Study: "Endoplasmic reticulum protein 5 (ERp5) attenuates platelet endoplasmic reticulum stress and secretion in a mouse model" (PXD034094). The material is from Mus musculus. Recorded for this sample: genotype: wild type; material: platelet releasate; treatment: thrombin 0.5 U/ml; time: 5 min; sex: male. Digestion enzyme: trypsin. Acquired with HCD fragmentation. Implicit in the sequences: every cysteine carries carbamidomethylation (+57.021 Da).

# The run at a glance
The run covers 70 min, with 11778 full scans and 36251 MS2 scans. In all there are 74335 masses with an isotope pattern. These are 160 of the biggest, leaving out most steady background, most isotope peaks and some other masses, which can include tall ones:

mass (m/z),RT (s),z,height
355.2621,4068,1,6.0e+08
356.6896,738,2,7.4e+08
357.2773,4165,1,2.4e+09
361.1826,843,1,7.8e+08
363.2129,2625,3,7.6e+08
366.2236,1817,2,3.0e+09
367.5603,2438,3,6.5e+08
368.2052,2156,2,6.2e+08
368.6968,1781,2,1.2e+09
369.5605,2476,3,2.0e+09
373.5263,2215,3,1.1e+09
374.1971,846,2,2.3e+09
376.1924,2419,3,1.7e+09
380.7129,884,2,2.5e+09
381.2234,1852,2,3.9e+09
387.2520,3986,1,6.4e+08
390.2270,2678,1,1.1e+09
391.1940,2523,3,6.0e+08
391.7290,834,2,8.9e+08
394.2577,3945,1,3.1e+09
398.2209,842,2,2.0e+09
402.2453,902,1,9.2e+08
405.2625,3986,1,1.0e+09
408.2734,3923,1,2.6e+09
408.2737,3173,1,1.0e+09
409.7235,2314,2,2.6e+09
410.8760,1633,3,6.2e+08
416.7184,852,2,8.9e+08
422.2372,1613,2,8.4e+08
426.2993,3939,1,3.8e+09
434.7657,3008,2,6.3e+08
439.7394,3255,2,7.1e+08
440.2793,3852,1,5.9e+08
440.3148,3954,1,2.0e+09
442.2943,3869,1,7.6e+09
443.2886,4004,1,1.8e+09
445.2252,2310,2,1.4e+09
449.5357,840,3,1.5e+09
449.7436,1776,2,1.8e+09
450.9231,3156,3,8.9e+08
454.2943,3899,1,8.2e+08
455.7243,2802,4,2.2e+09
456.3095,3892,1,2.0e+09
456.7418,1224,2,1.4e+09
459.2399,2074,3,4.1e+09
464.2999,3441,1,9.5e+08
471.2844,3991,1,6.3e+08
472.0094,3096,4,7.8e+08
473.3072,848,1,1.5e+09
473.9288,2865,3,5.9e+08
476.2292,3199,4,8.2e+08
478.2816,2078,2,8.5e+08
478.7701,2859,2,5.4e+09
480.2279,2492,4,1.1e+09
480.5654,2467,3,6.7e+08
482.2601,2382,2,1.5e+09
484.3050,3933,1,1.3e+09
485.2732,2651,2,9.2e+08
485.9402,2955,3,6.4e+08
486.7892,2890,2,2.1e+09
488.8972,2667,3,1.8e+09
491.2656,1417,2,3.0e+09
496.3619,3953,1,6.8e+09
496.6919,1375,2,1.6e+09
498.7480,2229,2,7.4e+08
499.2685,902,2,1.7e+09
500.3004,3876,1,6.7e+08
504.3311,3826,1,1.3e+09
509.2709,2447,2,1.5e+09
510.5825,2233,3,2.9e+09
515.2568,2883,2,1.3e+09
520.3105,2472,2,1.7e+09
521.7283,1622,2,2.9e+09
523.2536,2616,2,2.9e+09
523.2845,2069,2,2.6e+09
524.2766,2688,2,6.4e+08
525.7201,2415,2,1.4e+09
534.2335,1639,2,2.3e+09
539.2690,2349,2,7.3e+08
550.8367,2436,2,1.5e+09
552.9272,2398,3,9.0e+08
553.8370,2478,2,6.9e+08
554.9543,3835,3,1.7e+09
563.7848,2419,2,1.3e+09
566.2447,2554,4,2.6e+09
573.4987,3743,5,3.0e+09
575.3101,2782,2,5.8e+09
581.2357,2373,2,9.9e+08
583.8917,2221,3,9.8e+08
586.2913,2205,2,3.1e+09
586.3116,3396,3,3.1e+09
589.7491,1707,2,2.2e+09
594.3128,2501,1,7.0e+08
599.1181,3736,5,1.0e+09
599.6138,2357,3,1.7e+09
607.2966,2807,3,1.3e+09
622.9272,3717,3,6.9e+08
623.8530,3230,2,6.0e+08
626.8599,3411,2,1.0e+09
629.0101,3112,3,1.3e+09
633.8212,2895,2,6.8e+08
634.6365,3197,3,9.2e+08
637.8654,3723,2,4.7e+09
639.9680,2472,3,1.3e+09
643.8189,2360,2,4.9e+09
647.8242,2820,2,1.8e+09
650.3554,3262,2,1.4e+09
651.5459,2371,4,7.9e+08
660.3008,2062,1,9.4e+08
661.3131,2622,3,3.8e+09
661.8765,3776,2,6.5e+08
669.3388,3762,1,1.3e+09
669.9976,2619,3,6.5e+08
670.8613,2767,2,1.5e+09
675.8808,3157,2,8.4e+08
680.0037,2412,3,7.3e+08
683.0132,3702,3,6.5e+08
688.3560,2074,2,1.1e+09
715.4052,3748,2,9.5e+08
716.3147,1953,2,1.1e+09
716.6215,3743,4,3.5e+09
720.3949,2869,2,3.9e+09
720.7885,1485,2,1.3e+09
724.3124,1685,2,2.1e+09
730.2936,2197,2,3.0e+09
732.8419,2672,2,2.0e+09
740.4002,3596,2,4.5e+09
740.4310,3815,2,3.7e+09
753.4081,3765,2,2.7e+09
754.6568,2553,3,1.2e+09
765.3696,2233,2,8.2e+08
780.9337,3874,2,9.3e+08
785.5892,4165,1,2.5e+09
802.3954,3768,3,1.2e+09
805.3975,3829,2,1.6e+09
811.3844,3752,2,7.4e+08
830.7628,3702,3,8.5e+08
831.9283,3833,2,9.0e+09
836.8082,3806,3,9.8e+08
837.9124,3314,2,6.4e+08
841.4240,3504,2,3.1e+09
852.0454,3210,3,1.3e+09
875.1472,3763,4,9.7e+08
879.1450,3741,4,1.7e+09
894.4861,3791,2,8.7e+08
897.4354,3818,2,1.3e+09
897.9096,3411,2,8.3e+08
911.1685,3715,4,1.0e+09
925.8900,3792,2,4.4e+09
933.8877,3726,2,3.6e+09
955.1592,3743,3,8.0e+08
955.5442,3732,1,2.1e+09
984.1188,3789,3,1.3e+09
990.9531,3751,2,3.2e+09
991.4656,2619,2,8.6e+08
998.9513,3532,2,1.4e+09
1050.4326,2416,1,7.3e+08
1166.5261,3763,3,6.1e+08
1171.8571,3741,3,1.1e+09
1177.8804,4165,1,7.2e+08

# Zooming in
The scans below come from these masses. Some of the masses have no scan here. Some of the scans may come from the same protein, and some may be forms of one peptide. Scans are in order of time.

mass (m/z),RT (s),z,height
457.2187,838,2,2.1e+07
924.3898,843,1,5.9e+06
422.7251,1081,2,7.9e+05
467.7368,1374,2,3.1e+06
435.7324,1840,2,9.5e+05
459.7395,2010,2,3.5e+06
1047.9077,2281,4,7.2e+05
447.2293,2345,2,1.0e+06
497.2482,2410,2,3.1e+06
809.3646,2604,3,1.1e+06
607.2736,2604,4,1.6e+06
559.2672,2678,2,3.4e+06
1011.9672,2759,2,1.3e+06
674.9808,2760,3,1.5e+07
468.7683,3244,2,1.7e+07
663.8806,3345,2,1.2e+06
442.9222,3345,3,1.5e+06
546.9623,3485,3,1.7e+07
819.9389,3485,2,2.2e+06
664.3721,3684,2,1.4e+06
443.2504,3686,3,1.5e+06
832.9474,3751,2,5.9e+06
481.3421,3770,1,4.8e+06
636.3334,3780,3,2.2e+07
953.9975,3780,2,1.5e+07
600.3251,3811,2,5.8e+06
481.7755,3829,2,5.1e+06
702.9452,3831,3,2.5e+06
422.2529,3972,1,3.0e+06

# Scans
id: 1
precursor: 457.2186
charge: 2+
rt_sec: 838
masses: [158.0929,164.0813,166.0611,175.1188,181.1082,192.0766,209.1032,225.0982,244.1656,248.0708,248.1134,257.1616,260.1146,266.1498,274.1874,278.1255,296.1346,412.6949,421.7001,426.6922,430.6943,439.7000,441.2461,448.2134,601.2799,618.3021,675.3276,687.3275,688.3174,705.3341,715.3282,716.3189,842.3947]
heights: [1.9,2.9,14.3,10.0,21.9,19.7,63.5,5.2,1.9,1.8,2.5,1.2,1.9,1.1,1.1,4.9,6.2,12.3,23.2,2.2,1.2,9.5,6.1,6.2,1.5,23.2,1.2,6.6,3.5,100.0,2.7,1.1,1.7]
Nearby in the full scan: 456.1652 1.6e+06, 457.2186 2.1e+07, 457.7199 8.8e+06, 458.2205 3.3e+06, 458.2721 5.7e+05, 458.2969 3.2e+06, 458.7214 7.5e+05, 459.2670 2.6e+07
Labelled peaks: 158.0929 [y1-NH3+]; 175.1188 [y1+]; 181.1082 [a2+]; 209.1032 [b2+]; 225.0982 [internal HS]; 248.0708 [internal SC]; 257.1616 [y2-NH3+]; 274.1874 [y2+]; 278.1255 [b3-H2O+]; 296.1346 [b3+]; 412.6949 [y7-H2O++]; 421.7001 [y7++]; 441.2461 [y4-NH3+]; 448.2134 [parent-H2O++]; 601.2799 [y5-NH3+]; 618.3021 [y5+]; 687.3275 [y6-H2O+]; 705.3341 [y6+]; 842.3947 [y7+]
Rank 1: AHSCPSVR
Reliability: high, 99%
Source protein: Vitamin K-dependent protein S (Pros1, Q08761)

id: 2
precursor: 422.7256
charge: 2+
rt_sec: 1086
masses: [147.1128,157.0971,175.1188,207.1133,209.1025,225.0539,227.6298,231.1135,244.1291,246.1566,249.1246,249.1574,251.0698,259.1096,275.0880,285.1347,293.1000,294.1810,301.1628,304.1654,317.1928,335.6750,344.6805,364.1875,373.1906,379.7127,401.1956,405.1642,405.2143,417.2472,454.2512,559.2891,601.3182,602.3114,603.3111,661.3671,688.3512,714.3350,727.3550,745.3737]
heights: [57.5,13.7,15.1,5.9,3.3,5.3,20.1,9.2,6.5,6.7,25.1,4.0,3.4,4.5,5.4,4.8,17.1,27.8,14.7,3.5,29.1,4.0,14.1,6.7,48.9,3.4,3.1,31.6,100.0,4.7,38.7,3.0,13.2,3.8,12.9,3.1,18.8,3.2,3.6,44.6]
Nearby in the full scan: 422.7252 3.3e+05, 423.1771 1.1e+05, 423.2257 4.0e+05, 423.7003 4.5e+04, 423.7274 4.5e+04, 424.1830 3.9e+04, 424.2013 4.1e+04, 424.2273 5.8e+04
Labelled peaks: 157.0971 [b2+]; 175.1188 [y1+]; 209.1025 [internal HA]; 227.6298 [y4++]; 244.1291 [b3+]; 246.1566 [y2+]; 285.1347 [internal FH]; 301.1628 [y5++]; 317.1928 [y3+]; 344.6805 [y6++]; 364.1875 [y7-H2O++]; 373.1906 [y7++]; 454.2512 [y4+]; 601.3182 [y5+]; 688.3512 [y6+]; 745.3737 [y7+]
Rank 1: VGSFHAAR
Reliability: high, 99%
Source protein: Vitamin K-dependent protein S (Pros1, Q08761)

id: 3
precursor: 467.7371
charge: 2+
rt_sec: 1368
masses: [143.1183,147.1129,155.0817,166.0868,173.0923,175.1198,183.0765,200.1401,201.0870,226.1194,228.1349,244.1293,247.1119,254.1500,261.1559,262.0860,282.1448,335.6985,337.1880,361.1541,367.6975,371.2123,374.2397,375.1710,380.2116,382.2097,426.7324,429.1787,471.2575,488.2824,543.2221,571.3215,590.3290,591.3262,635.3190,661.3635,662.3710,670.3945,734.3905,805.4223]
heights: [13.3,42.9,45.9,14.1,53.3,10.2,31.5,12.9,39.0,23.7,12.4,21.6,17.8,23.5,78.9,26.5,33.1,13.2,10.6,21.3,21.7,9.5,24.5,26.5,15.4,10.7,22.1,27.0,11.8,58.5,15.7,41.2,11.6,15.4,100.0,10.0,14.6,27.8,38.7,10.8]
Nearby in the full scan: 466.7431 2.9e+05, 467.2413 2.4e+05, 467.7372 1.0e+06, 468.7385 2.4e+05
Labelled peaks: 147.1129 [y1+]; 173.0923 [a2+]; 183.0765 [b2-H2O+]; 200.1401 [internal NI-CO]; 201.0870 [b2+]; 228.1349 [internal NI]; 244.1293 [y2-NH3+]; 247.1119 [internal VM[+15.9949]]; 261.1559 [y2+]; 262.0860 [internal M[+15.9949]N]; 282.1448 [b3-H2O+]; 335.6985 [y6-CH4SO++]; 361.1541 [internal VM[+15.9949]N]; 367.6975 [y6++]; 374.2397 [y3+]; 375.1710 [internal M[+15.9949]NI]; 429.1787 [b4-H2O+]; 471.2575 [y4-NH3+]; 488.2824 [y4+]; 543.2221 [b5-H2O+]; 571.3215 [y5-CH4SO+]; 635.3190 [y5+]; 734.3905 [y6+]; 805.4223 [y7+]
Rank 1: EAVM[+15.9949]NINK
Reliability: high, 99%
Source protein: Vitamin K-dependent protein S (Pros1, Q08761)

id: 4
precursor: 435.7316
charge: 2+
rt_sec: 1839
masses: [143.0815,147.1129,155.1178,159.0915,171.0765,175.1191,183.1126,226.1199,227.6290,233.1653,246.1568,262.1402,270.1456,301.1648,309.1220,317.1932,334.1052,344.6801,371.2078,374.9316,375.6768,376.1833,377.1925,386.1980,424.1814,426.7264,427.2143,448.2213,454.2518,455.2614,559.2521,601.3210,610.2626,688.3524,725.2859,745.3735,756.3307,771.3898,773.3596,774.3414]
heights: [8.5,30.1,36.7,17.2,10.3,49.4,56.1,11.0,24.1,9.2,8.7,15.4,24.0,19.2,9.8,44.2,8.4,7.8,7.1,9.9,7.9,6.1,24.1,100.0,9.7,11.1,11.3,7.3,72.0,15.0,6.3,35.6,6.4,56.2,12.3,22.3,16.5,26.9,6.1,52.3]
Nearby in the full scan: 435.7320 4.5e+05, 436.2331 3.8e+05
Labelled peaks: 143.0815 [internal AA]; 155.1178 [a2+]; 175.1191 [y1+]; 183.1126 [b2+]; 227.6290 [y4++]; 246.1568 [y2+]; 270.1456 [b3+]; 301.1648 [y5++]; 317.1932 [y3+]; 344.6801 [y6++]; 426.7264 [parent-H2O++]; 454.2518 [y4+]; 601.3210 [y5+]; 688.3524 [y6+]; 745.3735 [y7+]
Rank 1: [+26.0157]-VGSFHAAR
Reliability: low, 45%
Other contenders: another sequence or form, low, 55%
Source protein: Vitamin K-dependent protein S (Pros1, Q08761), if the peptide is right

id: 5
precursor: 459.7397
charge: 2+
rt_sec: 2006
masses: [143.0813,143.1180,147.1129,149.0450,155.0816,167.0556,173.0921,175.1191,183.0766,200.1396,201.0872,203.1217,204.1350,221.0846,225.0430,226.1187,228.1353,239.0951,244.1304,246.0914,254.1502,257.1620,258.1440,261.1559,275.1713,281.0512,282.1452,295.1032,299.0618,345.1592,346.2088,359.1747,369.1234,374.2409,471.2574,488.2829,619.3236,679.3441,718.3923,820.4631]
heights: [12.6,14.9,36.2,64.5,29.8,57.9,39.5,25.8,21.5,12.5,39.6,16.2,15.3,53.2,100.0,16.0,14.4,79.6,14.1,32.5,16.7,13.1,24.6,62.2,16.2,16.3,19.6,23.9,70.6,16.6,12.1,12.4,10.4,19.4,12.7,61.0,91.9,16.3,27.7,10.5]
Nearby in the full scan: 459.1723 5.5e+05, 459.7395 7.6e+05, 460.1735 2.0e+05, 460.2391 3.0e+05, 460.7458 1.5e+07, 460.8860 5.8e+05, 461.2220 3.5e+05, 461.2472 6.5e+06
Against scan 3, the neutral mass is about 15.99 Da lighter. Shared peaks include scan 3's b2+, y1+, y2+, y3+ and y4+. Shifted by that mass: scan 3's y5+ to 619.3236, y6+ to 718.3923.
Labelled peaks: 147.1129 [y1+]; 173.0921 [a2+]; 183.0766 [b2-H2O+]; 201.0872 [b2+]; 244.1304 [y2-NH3+]; 261.1559 [y2+]; 282.1452 [b3-H2O+]; 345.1592 [internal VMN]; 359.1747 [internal MNI]; 374.2409 [y3+]; 471.2574 [y4-NH3+]; 488.2829 [y4+]; 619.3236 [y5+]; 718.3923 [y6+]
Rank 1: EAVMNINK
Reliability: high, 99%
Source protein: Vitamin K-dependent protein S (Pros1, Q08761)

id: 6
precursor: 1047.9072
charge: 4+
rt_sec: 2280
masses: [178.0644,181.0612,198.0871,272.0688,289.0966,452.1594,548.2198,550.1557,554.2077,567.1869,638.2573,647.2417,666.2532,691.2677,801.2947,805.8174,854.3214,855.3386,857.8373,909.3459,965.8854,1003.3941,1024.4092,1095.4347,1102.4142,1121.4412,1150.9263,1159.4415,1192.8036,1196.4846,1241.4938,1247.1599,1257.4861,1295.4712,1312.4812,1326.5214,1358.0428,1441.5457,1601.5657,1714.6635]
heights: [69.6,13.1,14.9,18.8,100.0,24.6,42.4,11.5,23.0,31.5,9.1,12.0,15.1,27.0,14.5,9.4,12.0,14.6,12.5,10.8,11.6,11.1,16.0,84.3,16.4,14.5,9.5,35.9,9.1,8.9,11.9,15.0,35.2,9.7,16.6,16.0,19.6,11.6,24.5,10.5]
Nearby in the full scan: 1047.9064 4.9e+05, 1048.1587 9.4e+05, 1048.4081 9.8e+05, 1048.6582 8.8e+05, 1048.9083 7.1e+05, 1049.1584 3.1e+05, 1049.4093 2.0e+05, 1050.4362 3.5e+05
Labelled peaks: 272.0688 [b2-NH3+]; 289.0966 [b2+]; 452.1594 [b3+]; 550.1557 [b4-NH3+]; 567.1869 [b4+]; 638.2573 [a5+]; 666.2532 [b5+]; 805.8174 [b13++]; 855.3386 [b14++]; 909.3459 [b7+]; 1295.4712 [b10-NH3+]; 1312.4812 [b10+]
Rank 1: CQYDVNECKDPSNVNGGCSQICDNTPGSYHCSCKR + a sodium ion in place of a proton (+21.982 Da) (site open)
Reliability: low, 40%
Other contenders: another sequence or form, low, 60%
Source protein: Vitamin K-dependent protein S (Pros1, Q08761), if the peptide is right

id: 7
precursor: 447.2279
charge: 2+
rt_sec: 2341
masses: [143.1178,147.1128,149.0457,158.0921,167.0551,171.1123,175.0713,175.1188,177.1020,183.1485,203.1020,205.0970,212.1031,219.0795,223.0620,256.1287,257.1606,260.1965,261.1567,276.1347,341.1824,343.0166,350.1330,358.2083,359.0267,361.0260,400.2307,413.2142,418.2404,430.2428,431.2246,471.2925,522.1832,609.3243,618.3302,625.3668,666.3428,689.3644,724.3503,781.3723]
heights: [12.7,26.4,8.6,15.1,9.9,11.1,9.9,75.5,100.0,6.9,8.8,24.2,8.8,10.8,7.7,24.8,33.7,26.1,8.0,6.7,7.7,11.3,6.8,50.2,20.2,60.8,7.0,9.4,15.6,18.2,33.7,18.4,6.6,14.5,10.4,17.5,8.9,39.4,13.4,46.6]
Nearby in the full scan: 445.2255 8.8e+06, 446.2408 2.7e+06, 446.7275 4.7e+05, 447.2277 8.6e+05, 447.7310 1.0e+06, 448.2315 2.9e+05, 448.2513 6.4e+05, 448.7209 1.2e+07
Labelled peaks: 147.1128 [y1+]; 177.1020 [a2+]; 205.0970 [b2+]; 261.1567 [y2+]; 276.1347 [b3+]; 341.1824 [y3-NH3+]; 358.2083 [y3+]; 471.2925 [y4+]; 618.3302 [y5+]; 625.3668 [y6-CH4SO+]; 689.3644 [y6+]
Rank 1: GFAM[+15.9949]LPNK
Reliability: fairly high, 90%
Source protein: Vitamin K-dependent protein S (Pros1, Q08761)

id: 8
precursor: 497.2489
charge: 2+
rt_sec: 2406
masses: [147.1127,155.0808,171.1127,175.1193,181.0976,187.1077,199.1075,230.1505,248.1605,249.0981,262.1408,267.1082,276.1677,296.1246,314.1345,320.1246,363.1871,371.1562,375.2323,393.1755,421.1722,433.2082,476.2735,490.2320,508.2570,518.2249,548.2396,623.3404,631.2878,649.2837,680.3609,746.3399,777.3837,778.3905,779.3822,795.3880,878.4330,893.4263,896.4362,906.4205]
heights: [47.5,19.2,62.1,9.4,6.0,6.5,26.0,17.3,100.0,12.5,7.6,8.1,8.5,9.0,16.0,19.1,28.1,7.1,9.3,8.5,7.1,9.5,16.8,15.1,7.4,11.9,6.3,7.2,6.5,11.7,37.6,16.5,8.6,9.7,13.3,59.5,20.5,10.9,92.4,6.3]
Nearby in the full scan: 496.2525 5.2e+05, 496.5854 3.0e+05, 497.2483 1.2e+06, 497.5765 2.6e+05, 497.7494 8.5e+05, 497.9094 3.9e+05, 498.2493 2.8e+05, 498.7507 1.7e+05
Labelled peaks: 147.1127 [y1+]; 171.1127 [a2+]; 181.0976 [b2-H2O+]; 199.1075 [b2+]; 230.1505 [y2-H2O+]; 248.1605 [y2+]; 296.1246 [b3-H2O+]; 314.1345 [b3+]; 320.1246 [internal DGF]; 363.1871 [y3+]; 371.1562 [b4+]; 421.1722 [internal TDGF]; 433.2082 [internal DGFL]; 476.2735 [y4+]; 490.2320 [a5+]; 518.2249 [b5+]; 623.3404 [y5+]; 680.3609 [y6+]; 746.3399 [b7+]; 777.3837 [y7-H2O+]; 795.3880 [y7+]; 878.4330 [y8-H2O+]; 896.4362 [y8+]
Rank 1: PTDGFLDTK
Reliability: high, 99%
Source protein: Vitamin K-dependent protein S (Pros1, Q08761)

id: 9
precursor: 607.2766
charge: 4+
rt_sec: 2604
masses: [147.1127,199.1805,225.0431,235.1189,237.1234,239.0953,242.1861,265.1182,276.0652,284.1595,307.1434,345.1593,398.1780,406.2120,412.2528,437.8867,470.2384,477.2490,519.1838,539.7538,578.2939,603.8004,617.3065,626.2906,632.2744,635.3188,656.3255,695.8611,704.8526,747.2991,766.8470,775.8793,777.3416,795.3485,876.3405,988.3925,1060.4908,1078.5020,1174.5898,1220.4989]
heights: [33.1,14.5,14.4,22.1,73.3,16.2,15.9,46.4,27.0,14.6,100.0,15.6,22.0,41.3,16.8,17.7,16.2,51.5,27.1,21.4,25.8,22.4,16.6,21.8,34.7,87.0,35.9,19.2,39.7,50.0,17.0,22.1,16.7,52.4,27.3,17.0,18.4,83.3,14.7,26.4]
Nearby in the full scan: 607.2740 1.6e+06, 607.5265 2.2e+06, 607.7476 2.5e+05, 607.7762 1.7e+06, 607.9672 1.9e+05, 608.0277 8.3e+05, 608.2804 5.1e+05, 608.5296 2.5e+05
Labelled peaks: 147.1127 [y1+]; 242.1861 [internal LK]; 276.0652 [b2+]; 284.1595 [internal PSV]; 307.1434 [y2+]; 345.1593 [internal CAL]; 398.1780 [y7++]; 406.2120 [y3+]; 412.2528 [internal KPSV]; 477.2490 [y4+]; 519.1838 [b4+]; 539.7538 [y10++]; 578.2939 [y5+]; 603.8004 [y11++]; 617.3065 [y6-H2O+]; 632.2744 [b5+]; 635.3188 [y6+]; 695.8611 [y13++]; 747.2991 [b6+]; 766.8470 [b13++]; 775.8793 [y14++]; 777.3416 [y7-H2O+]; 795.3485 [y7+]; 876.3405 [b7+]; 1078.5020 [y10+]; 1220.4989 [b10+]
Rank 1: DCKDLDECALKPSVCGTAVCK
Reliability: high, 99%
Source protein: Vitamin K-dependent protein S (Pros1, Q08761)

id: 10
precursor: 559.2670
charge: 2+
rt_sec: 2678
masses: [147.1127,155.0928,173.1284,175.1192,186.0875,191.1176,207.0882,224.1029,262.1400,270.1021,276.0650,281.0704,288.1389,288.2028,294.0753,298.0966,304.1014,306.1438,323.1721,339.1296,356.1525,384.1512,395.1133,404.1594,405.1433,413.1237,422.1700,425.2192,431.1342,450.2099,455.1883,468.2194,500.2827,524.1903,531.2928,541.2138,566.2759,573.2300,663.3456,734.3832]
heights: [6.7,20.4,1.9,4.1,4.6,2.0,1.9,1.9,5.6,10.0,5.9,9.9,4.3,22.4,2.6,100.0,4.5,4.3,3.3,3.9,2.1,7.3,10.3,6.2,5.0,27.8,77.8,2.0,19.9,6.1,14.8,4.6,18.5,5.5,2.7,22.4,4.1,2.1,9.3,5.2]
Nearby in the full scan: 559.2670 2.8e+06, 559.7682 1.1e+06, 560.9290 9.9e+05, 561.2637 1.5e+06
Labelled peaks: 175.1192 [y1+]; 288.2028 [y2+]; 323.1721 [y5-H2O++]; 384.1512 [b4+]; 455.1883 [b5+]; 500.2827 [y4+]; 663.3456 [y5+]; 734.3832 [y6+]
Rank 1: [-17.0265]-QSANAYPDLR
Reliability: high, 99%
Source protein: Vitamin K-dependent protein S (Pros1, Q08761)

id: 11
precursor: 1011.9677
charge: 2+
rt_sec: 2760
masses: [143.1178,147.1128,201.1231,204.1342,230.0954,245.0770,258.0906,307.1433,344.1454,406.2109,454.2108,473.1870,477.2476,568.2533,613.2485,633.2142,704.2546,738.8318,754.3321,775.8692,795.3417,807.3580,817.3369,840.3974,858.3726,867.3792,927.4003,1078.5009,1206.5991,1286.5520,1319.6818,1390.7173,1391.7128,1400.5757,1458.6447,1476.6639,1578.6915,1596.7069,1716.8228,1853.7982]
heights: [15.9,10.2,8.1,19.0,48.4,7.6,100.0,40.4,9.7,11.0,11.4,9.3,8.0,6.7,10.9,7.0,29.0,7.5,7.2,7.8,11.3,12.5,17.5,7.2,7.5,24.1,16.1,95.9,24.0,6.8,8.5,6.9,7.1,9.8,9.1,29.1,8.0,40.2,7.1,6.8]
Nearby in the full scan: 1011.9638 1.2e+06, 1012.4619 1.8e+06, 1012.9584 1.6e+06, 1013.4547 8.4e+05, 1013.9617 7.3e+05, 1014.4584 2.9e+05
Against scan 9, the neutral mass is about 403.16 Da lighter. Recurring here: that scan's y1+, y2+, y3+, y4+, y7+, y10+ and y14++. Shifted by that mass: that scan's b6+ to 344.1454 (b3+ here), b7+ to 473.1870 (b4+ here), b10+ to 817.3369 (b7+ here).
Labelled peaks: 147.1128 [y1+]; 201.1231 [a2+]; 245.0770 [internal DE]; 307.1433 [y2+]; 344.1454 [b3+]; 406.2109 [y3+]; 473.1870 [b4+]; 477.2476 [y4+]; 633.2142 [b5+]; 704.2546 [b6+]; 775.8692 [y14++]; 795.3417 [y7+]; 817.3369 [b7+]; 840.3974 [y15++]; 1078.5009 [y10+]; 1206.5991 [y11+]; 1319.6818 [y12+]; 1390.7173 [y13+]; 1391.7128 [y13+ 13C]
Rank 1: DLDECALKPSVCGTAVCK
Reliability: high, 99%
Source protein: Vitamin K-dependent protein S (Pros1, Q08761)

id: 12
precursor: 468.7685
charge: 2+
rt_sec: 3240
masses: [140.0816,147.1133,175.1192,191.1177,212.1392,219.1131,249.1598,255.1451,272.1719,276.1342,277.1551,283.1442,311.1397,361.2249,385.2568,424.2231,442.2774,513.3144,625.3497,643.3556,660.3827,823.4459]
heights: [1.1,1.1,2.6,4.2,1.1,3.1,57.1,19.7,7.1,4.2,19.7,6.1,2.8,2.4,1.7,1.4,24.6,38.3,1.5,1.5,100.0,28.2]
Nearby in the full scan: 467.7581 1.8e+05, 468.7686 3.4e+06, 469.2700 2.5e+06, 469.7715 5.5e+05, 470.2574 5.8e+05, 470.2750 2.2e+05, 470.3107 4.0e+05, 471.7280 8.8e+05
Labelled peaks: 175.1192 [y1+]; 191.1177 [internal FA-CO]; 219.1131 [internal FA]; 249.1598 [a2+]; 255.1451 [y2-NH3+]; 272.1719 [y2+]; 276.1342 [internal FAG]; 277.1551 [b2+]; 283.1442 [internal YF-CO]; 311.1397 [internal YF]; 385.2568 [y3+]; 424.2231 [b3+]; 442.2774 [y4+]; 513.3144 [y5+]; 643.3556 [y6-NH3+]; 660.3827 [y6+]; 823.4459 [y7+]
Rank 1: IYFAGLPR
Reliability: high, 99%
Source protein: Vitamin K-dependent protein S (Pros1, Q08761)

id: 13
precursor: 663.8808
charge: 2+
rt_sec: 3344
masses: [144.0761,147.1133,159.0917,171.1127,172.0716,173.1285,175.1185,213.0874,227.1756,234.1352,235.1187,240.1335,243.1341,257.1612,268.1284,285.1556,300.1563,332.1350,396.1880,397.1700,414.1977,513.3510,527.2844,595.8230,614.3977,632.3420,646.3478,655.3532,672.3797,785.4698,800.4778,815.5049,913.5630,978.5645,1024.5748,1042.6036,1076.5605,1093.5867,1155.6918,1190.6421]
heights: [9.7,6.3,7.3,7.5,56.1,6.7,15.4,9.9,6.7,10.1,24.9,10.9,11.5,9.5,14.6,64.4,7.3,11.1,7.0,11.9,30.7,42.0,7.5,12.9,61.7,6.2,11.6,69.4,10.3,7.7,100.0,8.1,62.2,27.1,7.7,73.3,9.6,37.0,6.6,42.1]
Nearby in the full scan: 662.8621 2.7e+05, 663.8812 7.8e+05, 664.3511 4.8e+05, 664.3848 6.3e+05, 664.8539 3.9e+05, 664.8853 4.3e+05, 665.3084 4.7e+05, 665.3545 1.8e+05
Labelled peaks: 144.0761 [a2+]; 147.1133 [y1+]; 159.0917 [immonium W]; 171.1127 [internal GL]; 172.0716 [b2+]; 243.1341 [internal LE]; 257.1612 [a3+]; 268.1284 [b3-NH3+]; 285.1556 [b3+]; 300.1563 [internal GLE]; 396.1880 [b4-H2O+]; 397.1700 [b4-NH3+]; 414.1977 [b4+]; 513.3510 [y4+]; 527.2844 [b5+]; 614.3977 [y5+]; 800.4778 [y6+]; 913.5630 [y7+]; 1042.6036 [y8+]; 1155.6918 [y9+]
Rank 1: NGLELWTPLRK
Reliability: high, 99%
Source protein: Vitamin K-dependent protein S (Pros1, Q08761)

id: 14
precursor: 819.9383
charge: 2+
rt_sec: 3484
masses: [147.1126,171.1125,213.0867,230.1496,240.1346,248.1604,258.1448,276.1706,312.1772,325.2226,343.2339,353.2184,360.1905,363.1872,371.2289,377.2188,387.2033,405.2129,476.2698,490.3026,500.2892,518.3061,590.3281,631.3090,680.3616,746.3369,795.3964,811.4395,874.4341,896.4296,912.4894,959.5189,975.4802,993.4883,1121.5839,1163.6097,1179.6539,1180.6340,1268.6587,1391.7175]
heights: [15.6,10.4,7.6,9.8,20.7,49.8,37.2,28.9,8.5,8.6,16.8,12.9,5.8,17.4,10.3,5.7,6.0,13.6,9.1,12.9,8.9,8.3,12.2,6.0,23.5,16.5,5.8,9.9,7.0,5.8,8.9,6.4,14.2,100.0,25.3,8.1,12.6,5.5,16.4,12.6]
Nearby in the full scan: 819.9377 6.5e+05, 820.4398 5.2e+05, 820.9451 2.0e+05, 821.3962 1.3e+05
Compared with scan 8, this peptide measures about 645.38 Da heavier. The peaks in common include that scan's y1+, y2+, y3+, y4+, y6+ and y8+. Shifted by that mass: scan 8's b3+ to 959.5189 (b9+ here), b5+ to 1163.6097 (b11+ here), b7+ to 1391.7175 (b13+ here).
Labelled peaks: 147.1126 [y1+]; 171.1125 [b2+]; 230.1496 [a3+]; 240.1346 [b3-H2O+]; 248.1604 [y2+]; 258.1448 [b3+]; 276.1706 [internal FK]; 343.2339 [a4+]; 353.2184 [b4-H2O+]; 363.1872 [y3+]; 371.2289 [b4+]; 405.2129 [internal GSLF]; 476.2698 [y4+]; 500.2892 [b5-H2O+]; 631.3090 [internal PTDGFL]; 680.3616 [y6+]; 896.4296 [y8+]; 959.5189 [b9+]; 975.4802 [y9-H2O+]; 993.4883 [y9+]; 1121.5839 [y10+]; 1163.6097 [b11+]; 1268.6587 [y11+]; 1391.7175 [b13+]
Rank 1: LGSLFKPTDGFLDTK
Reliability: high, 99%
Source protein: Vitamin K-dependent protein S (Pros1, Q08761)

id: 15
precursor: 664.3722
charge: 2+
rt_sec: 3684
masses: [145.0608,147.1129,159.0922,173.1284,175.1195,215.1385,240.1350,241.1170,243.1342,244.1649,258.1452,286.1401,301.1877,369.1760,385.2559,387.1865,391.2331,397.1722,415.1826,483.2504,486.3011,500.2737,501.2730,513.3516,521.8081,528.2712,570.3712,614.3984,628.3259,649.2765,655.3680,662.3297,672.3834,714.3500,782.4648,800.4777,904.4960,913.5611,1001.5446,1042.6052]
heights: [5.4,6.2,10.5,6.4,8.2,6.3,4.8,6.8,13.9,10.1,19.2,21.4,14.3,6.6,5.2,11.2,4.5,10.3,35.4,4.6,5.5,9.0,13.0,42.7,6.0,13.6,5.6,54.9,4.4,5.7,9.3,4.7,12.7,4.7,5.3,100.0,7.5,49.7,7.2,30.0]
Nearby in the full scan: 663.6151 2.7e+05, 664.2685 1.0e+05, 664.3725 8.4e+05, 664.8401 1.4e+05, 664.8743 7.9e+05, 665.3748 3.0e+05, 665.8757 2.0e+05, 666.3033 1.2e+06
Compared with scan 13, the neutral mass is about 0.98 Da heavier. The peaks in common include that scan's y1+, y4+, y5+, y6+, y7+ and y8+. Shifted by that mass: scan 13's b3+ to 286.1401, b4+ to 415.1826, b5+ to 528.2712.
Labelled peaks: 145.0608 [a2+]; 147.1129 [y1+]; 159.0922 [immonium W]; 215.1385 [internal LE-CO]; 243.1342 [internal LE]; 258.1452 [a3+]; 286.1401 [b3+]; 387.1865 [a4+]; 397.1722 [b4-H2O+]; 415.1826 [b4+]; 500.2737 [a5+]; 513.3516 [y4+]; 521.8081 [y8++]; 528.2712 [b5+]; 614.3984 [y5+]; 655.3680 [parent-H2O++]; 714.3500 [b6+]; 782.4648 [y6-H2O+]; 800.4777 [y6+]; 913.5611 [y7+]; 1042.6052 [y8+]
Rank 1: N[+0.9840]GLELWTPLRK
Reliability: high, 98%
Source protein: Vitamin K-dependent protein S (Pros1, Q08761)

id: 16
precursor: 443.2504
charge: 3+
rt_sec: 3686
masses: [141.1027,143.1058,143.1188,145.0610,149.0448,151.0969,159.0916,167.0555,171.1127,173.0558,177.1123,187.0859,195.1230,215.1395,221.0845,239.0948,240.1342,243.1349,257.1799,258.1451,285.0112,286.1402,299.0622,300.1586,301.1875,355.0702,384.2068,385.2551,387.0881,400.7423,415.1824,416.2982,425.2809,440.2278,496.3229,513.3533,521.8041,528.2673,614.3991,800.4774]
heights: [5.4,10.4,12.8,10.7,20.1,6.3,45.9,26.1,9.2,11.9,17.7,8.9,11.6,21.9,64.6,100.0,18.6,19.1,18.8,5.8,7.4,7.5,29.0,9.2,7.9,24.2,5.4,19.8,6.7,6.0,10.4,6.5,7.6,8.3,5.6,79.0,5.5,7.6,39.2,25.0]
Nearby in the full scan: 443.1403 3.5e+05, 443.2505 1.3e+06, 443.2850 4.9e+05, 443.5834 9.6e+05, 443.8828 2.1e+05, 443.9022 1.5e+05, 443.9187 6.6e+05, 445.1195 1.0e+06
The same neutral mass as scan 15, at another charge and at about the same time. Recurring here: scan 15's b3+, b4+, b5+, y4+, y5+, y6+ and y8++.
Labelled peaks: 145.0610 [a2+]; 159.0916 [immonium W]; 173.0558 [b2+]; 257.1799 [y4++]; 258.1451 [a3+]; 286.1402 [b3+]; 400.7423 [y6++]; 415.1824 [b4+]; 416.2982 [y3+]; 496.3229 [y4-NH3+]; 513.3533 [y4+]; 521.8041 [y8++]; 528.2673 [b5+]; 614.3991 [y5+]; 800.4774 [y6+]
Rank 1: N[+0.9840]GLELWTPLRK
Reliability: high, 98%
Source protein: Vitamin K-dependent protein S (Pros1, Q08761)

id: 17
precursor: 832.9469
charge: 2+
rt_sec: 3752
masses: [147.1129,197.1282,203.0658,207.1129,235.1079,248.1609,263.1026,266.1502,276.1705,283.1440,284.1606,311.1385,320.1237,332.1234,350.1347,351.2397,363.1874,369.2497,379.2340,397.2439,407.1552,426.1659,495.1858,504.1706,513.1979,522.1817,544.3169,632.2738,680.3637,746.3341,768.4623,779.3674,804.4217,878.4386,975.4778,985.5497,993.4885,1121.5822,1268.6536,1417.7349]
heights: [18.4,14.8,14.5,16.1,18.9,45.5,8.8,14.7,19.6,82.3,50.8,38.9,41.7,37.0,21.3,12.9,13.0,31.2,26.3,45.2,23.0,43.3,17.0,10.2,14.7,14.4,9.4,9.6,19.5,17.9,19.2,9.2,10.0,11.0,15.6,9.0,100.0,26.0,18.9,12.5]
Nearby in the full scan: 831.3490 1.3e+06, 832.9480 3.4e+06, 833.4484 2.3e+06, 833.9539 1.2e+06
Relative to scan 14, this peptide measures about 26.02 Da heavier. Shared peaks include that scan's y1+, y2+, y3+, y6+, y9+, y10+ and y11+. Moved by the same mass: scan 14's b2+ to 197.1282, b3+ to 284.1606, b4+ to 397.2439, b13+ to 1417.7349.
Labelled peaks: 147.1129 [y1+]; 197.1282 [b2+]; 248.1609 [y2+]; 266.1502 [b3-H2O+]; 276.1705 [internal FK]; 284.1606 [b3+]; 320.1237 [internal DGF]; 363.1874 [y3+]; 369.2497 [a4+]; 379.2340 [b4-H2O+]; 397.2439 [b4+]; 544.3169 [b5+]; 680.3637 [y6+]; 975.4778 [y9-H2O+]; 993.4885 [y9+]; 1121.5822 [y10+]; 1268.6536 [y11+]; 1417.7349 [b13+]
Rank 1: [+26.0157]-LGSLFKPTDGFLDTK
Reliability: fairly high, 90%
Source protein: Vitamin K-dependent protein S (Pros1, Q08761)

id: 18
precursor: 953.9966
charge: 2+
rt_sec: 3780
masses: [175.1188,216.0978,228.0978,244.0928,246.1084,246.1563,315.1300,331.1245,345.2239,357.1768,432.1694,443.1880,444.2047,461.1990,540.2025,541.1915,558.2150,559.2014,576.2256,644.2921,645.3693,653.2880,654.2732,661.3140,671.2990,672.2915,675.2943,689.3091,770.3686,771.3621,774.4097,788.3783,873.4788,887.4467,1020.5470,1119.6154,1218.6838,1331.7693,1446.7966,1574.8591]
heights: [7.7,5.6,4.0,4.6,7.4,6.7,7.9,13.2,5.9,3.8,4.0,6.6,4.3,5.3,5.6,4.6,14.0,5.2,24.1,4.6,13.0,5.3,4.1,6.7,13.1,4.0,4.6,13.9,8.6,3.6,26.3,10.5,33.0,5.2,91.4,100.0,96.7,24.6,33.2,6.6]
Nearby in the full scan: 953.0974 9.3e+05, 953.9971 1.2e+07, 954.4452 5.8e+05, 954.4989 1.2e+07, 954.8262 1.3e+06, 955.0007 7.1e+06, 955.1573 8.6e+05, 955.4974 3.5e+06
Labelled peaks: 175.1188 [y1+]; 216.0978 [internal SQ]; 228.0978 [b3-H2O+]; 244.0928 [internal QD]; 246.1084 [b3+]; 246.1563 [y2+]; 315.1300 [b4-H2O+]; 331.1245 [internal SQD]; 345.2239 [y3+]; 357.1768 [internal QDI]; 432.1694 [internal TSQD]; 443.1880 [b5-H2O+]; 461.1990 [b5+]; 558.2150 [b6-H2O+]; 559.2014 [b6-NH3+]; 576.2256 [b6+]; 645.3693 [y6+]; 661.3140 [a7+]; 671.2990 [b7-H2O+]; 689.3091 [b7+]; 770.3686 [b8-H2O+]; 774.4097 [y7+]; 788.3783 [b8+]; 873.4788 [y8+]; 887.4467 [b9+]; 1020.5470 [y9+]; 1119.6154 [y10+]; 1218.6838 [y11+]; 1331.7693 [y12+]; 1446.7966 [y13+]; 1574.8591 [y14+]
Rank 1: SGTSQDIVVFVENSVVAR
Reliability: high, 99%
Source protein: Vitamin K-dependent protein S (Pros1, Q08761)

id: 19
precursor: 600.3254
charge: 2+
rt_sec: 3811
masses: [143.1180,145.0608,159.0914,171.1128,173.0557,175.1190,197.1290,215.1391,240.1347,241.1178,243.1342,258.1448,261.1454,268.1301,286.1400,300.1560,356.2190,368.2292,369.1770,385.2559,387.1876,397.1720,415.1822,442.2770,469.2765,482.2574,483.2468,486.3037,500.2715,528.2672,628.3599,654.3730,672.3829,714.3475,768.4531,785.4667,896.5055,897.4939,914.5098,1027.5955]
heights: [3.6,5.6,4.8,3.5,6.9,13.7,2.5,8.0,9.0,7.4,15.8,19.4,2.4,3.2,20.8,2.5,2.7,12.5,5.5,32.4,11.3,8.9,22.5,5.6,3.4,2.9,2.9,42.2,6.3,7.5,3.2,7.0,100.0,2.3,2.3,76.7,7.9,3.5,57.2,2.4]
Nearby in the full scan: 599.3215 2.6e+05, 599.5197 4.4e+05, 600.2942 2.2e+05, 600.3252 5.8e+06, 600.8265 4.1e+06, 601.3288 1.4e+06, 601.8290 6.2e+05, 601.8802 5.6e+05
Compared with scan 16, the neutral mass is about 128.09 Da lighter. Shared peaks include scan 16's b2+, b3+, b4+ and b5+. Moved by the same mass: that scan's y4+ to 385.2559 (y3+ here), y5+ to 486.3037 (y4+ here), y6+ to 672.3829 (y5+ here).
Labelled peaks: 143.1180 [internal GL-CO]; 145.0608 [a2+]; 159.0914 [immonium W]; 171.1128 [internal GL]; 173.0557 [b2+]; 175.1190 [y1+]; 215.1391 [internal LE-CO]; 243.1342 [internal LE]; 258.1448 [a3+]; 268.1301 [b3-H2O+]; 286.1400 [b3+]; 300.1560 [internal GLE]; 356.2190 [internal LEL]; 368.2292 [y3-NH3+]; 385.2559 [y3+]; 387.1876 [a4+]; 397.1720 [b4-H2O+]; 415.1822 [b4+]; 469.2765 [y4-NH3+]; 486.3037 [y4+]; 500.2715 [a5+]; 528.2672 [b5+]; 654.3730 [y5-H2O+]; 672.3829 [y5+]; 714.3475 [b6+]; 785.4667 [y6+]; 896.5055 [y7-H2O+]; 914.5098 [y7+]; 1027.5955 [y8+]
Rank 1: N[+0.9840]GLELWTPLR
Reliability: high, 99%
Source protein: Vitamin K-dependent protein S (Pros1, Q08761)

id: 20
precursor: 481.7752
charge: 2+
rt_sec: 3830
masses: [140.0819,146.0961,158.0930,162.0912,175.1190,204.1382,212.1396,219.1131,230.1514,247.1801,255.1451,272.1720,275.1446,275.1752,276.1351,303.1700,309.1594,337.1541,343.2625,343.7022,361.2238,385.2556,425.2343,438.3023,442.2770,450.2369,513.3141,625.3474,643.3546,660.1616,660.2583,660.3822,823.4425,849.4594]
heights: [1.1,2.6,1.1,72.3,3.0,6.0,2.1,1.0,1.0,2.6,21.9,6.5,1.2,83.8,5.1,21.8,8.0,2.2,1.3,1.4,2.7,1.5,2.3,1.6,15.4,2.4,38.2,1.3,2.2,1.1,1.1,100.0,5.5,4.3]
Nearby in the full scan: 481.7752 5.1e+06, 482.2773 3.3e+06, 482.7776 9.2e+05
Compared with scan 12, the neutral mass is about 26.01 Da heavier. Recurring here: that scan's y1+, y2+, y3+, y4+, y5+, y6+ and y7+. Moved by the same mass: scan 12's b2+ to 303.1700, b3+ to 450.2369.
Labelled peaks: 158.0930 [y1-NH3+]; 175.1190 [y1+]; 219.1131 [internal FA]; 255.1451 [y2-NH3+]; 272.1720 [y2+]; 275.1752 [a2+]; 276.1351 [internal FAG]; 303.1700 [b2+]; 385.2556 [y3+]; 442.2770 [y4+]; 450.2369 [b3+]; 513.3141 [y5+]; 643.3546 [y6-NH3+]; 660.3822 [y6+]; 823.4425 [y7+]
Rank 1: [+26.0157]-IYFAGLPR
Reliability: medium, 65%
Other contenders: another sequence or form, very low, 35%
Source protein: Vitamin K-dependent protein S (Pros1, Q08761), if the peptide is right

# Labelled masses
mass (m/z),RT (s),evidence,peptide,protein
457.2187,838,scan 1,AHSCPSVR,Pros1
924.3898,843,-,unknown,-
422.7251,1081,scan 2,VGSFHAAR,Pros1
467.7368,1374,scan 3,EAVM[+15.9949]NINK,Pros1
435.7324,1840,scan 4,[+26.0157]-VGSFHAAR (only a guess),"Pros1, if the peptide is right"
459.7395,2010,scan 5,EAVMNINK,Pros1
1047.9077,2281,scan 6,"CQYDVNECKDPSNVNGGCSQICDNTPGSYHCSCKR, carrying a sodium ion in place of a proton (+21.982 Da) at an undetermined site (only a guess)","Pros1, if the peptide is right"
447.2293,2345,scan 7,GFAM[+15.9949]LPNK,Pros1
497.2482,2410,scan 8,PTDGFLDTK,Pros1
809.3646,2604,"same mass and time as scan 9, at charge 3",DCKDLDECALKPSVCGTAVCK,Pros1
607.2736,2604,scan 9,DCKDLDECALKPSVCGTAVCK,Pros1
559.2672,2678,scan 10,[-17.0265]-QSANAYPDLR,Pros1
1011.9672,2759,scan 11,DLDECALKPSVCGTAVCK,Pros1
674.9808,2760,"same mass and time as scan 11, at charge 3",DLDECALKPSVCGTAVCK,Pros1
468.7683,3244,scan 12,IYFAGLPR,Pros1
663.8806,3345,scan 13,NGLELWTPLRK,Pros1
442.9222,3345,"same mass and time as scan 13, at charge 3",NGLELWTPLRK,Pros1
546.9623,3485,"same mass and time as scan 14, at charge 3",LGSLFKPTDGFLDTK,Pros1
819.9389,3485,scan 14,LGSLFKPTDGFLDTK,Pros1
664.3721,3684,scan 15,N[+0.9840]GLELWTPLRK,Pros1
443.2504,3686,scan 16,N[+0.9840]GLELWTPLRK,Pros1
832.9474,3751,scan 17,[+26.0157]-LGSLFKPTDGFLDTK,Pros1
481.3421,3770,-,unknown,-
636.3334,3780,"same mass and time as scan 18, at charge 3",SGTSQDIVVFVENSVVAR,Pros1
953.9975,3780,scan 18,SGTSQDIVVFVENSVVAR,Pros1
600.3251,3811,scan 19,N[+0.9840]GLELWTPLR,Pros1
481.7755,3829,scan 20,[+26.0157]-IYFAGLPR (uncertain),"Pros1, if the peptide is right"
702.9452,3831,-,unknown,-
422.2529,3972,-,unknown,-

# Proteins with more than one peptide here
- Scans 1, 2, 3, 5, 7, 8, 9, 10, 11, 12, 13, 14, 15, 16, 17, 18 and 19: 13 peptides of Vitamin K-dependent protein S (Pros1, Q08761). These scans cover residues 94-111, 189-196, 198-218, 402-432, 543-560, 581-591 and 662-669 of its 675 residues. Scans 4, 6 and 20 may belong here too.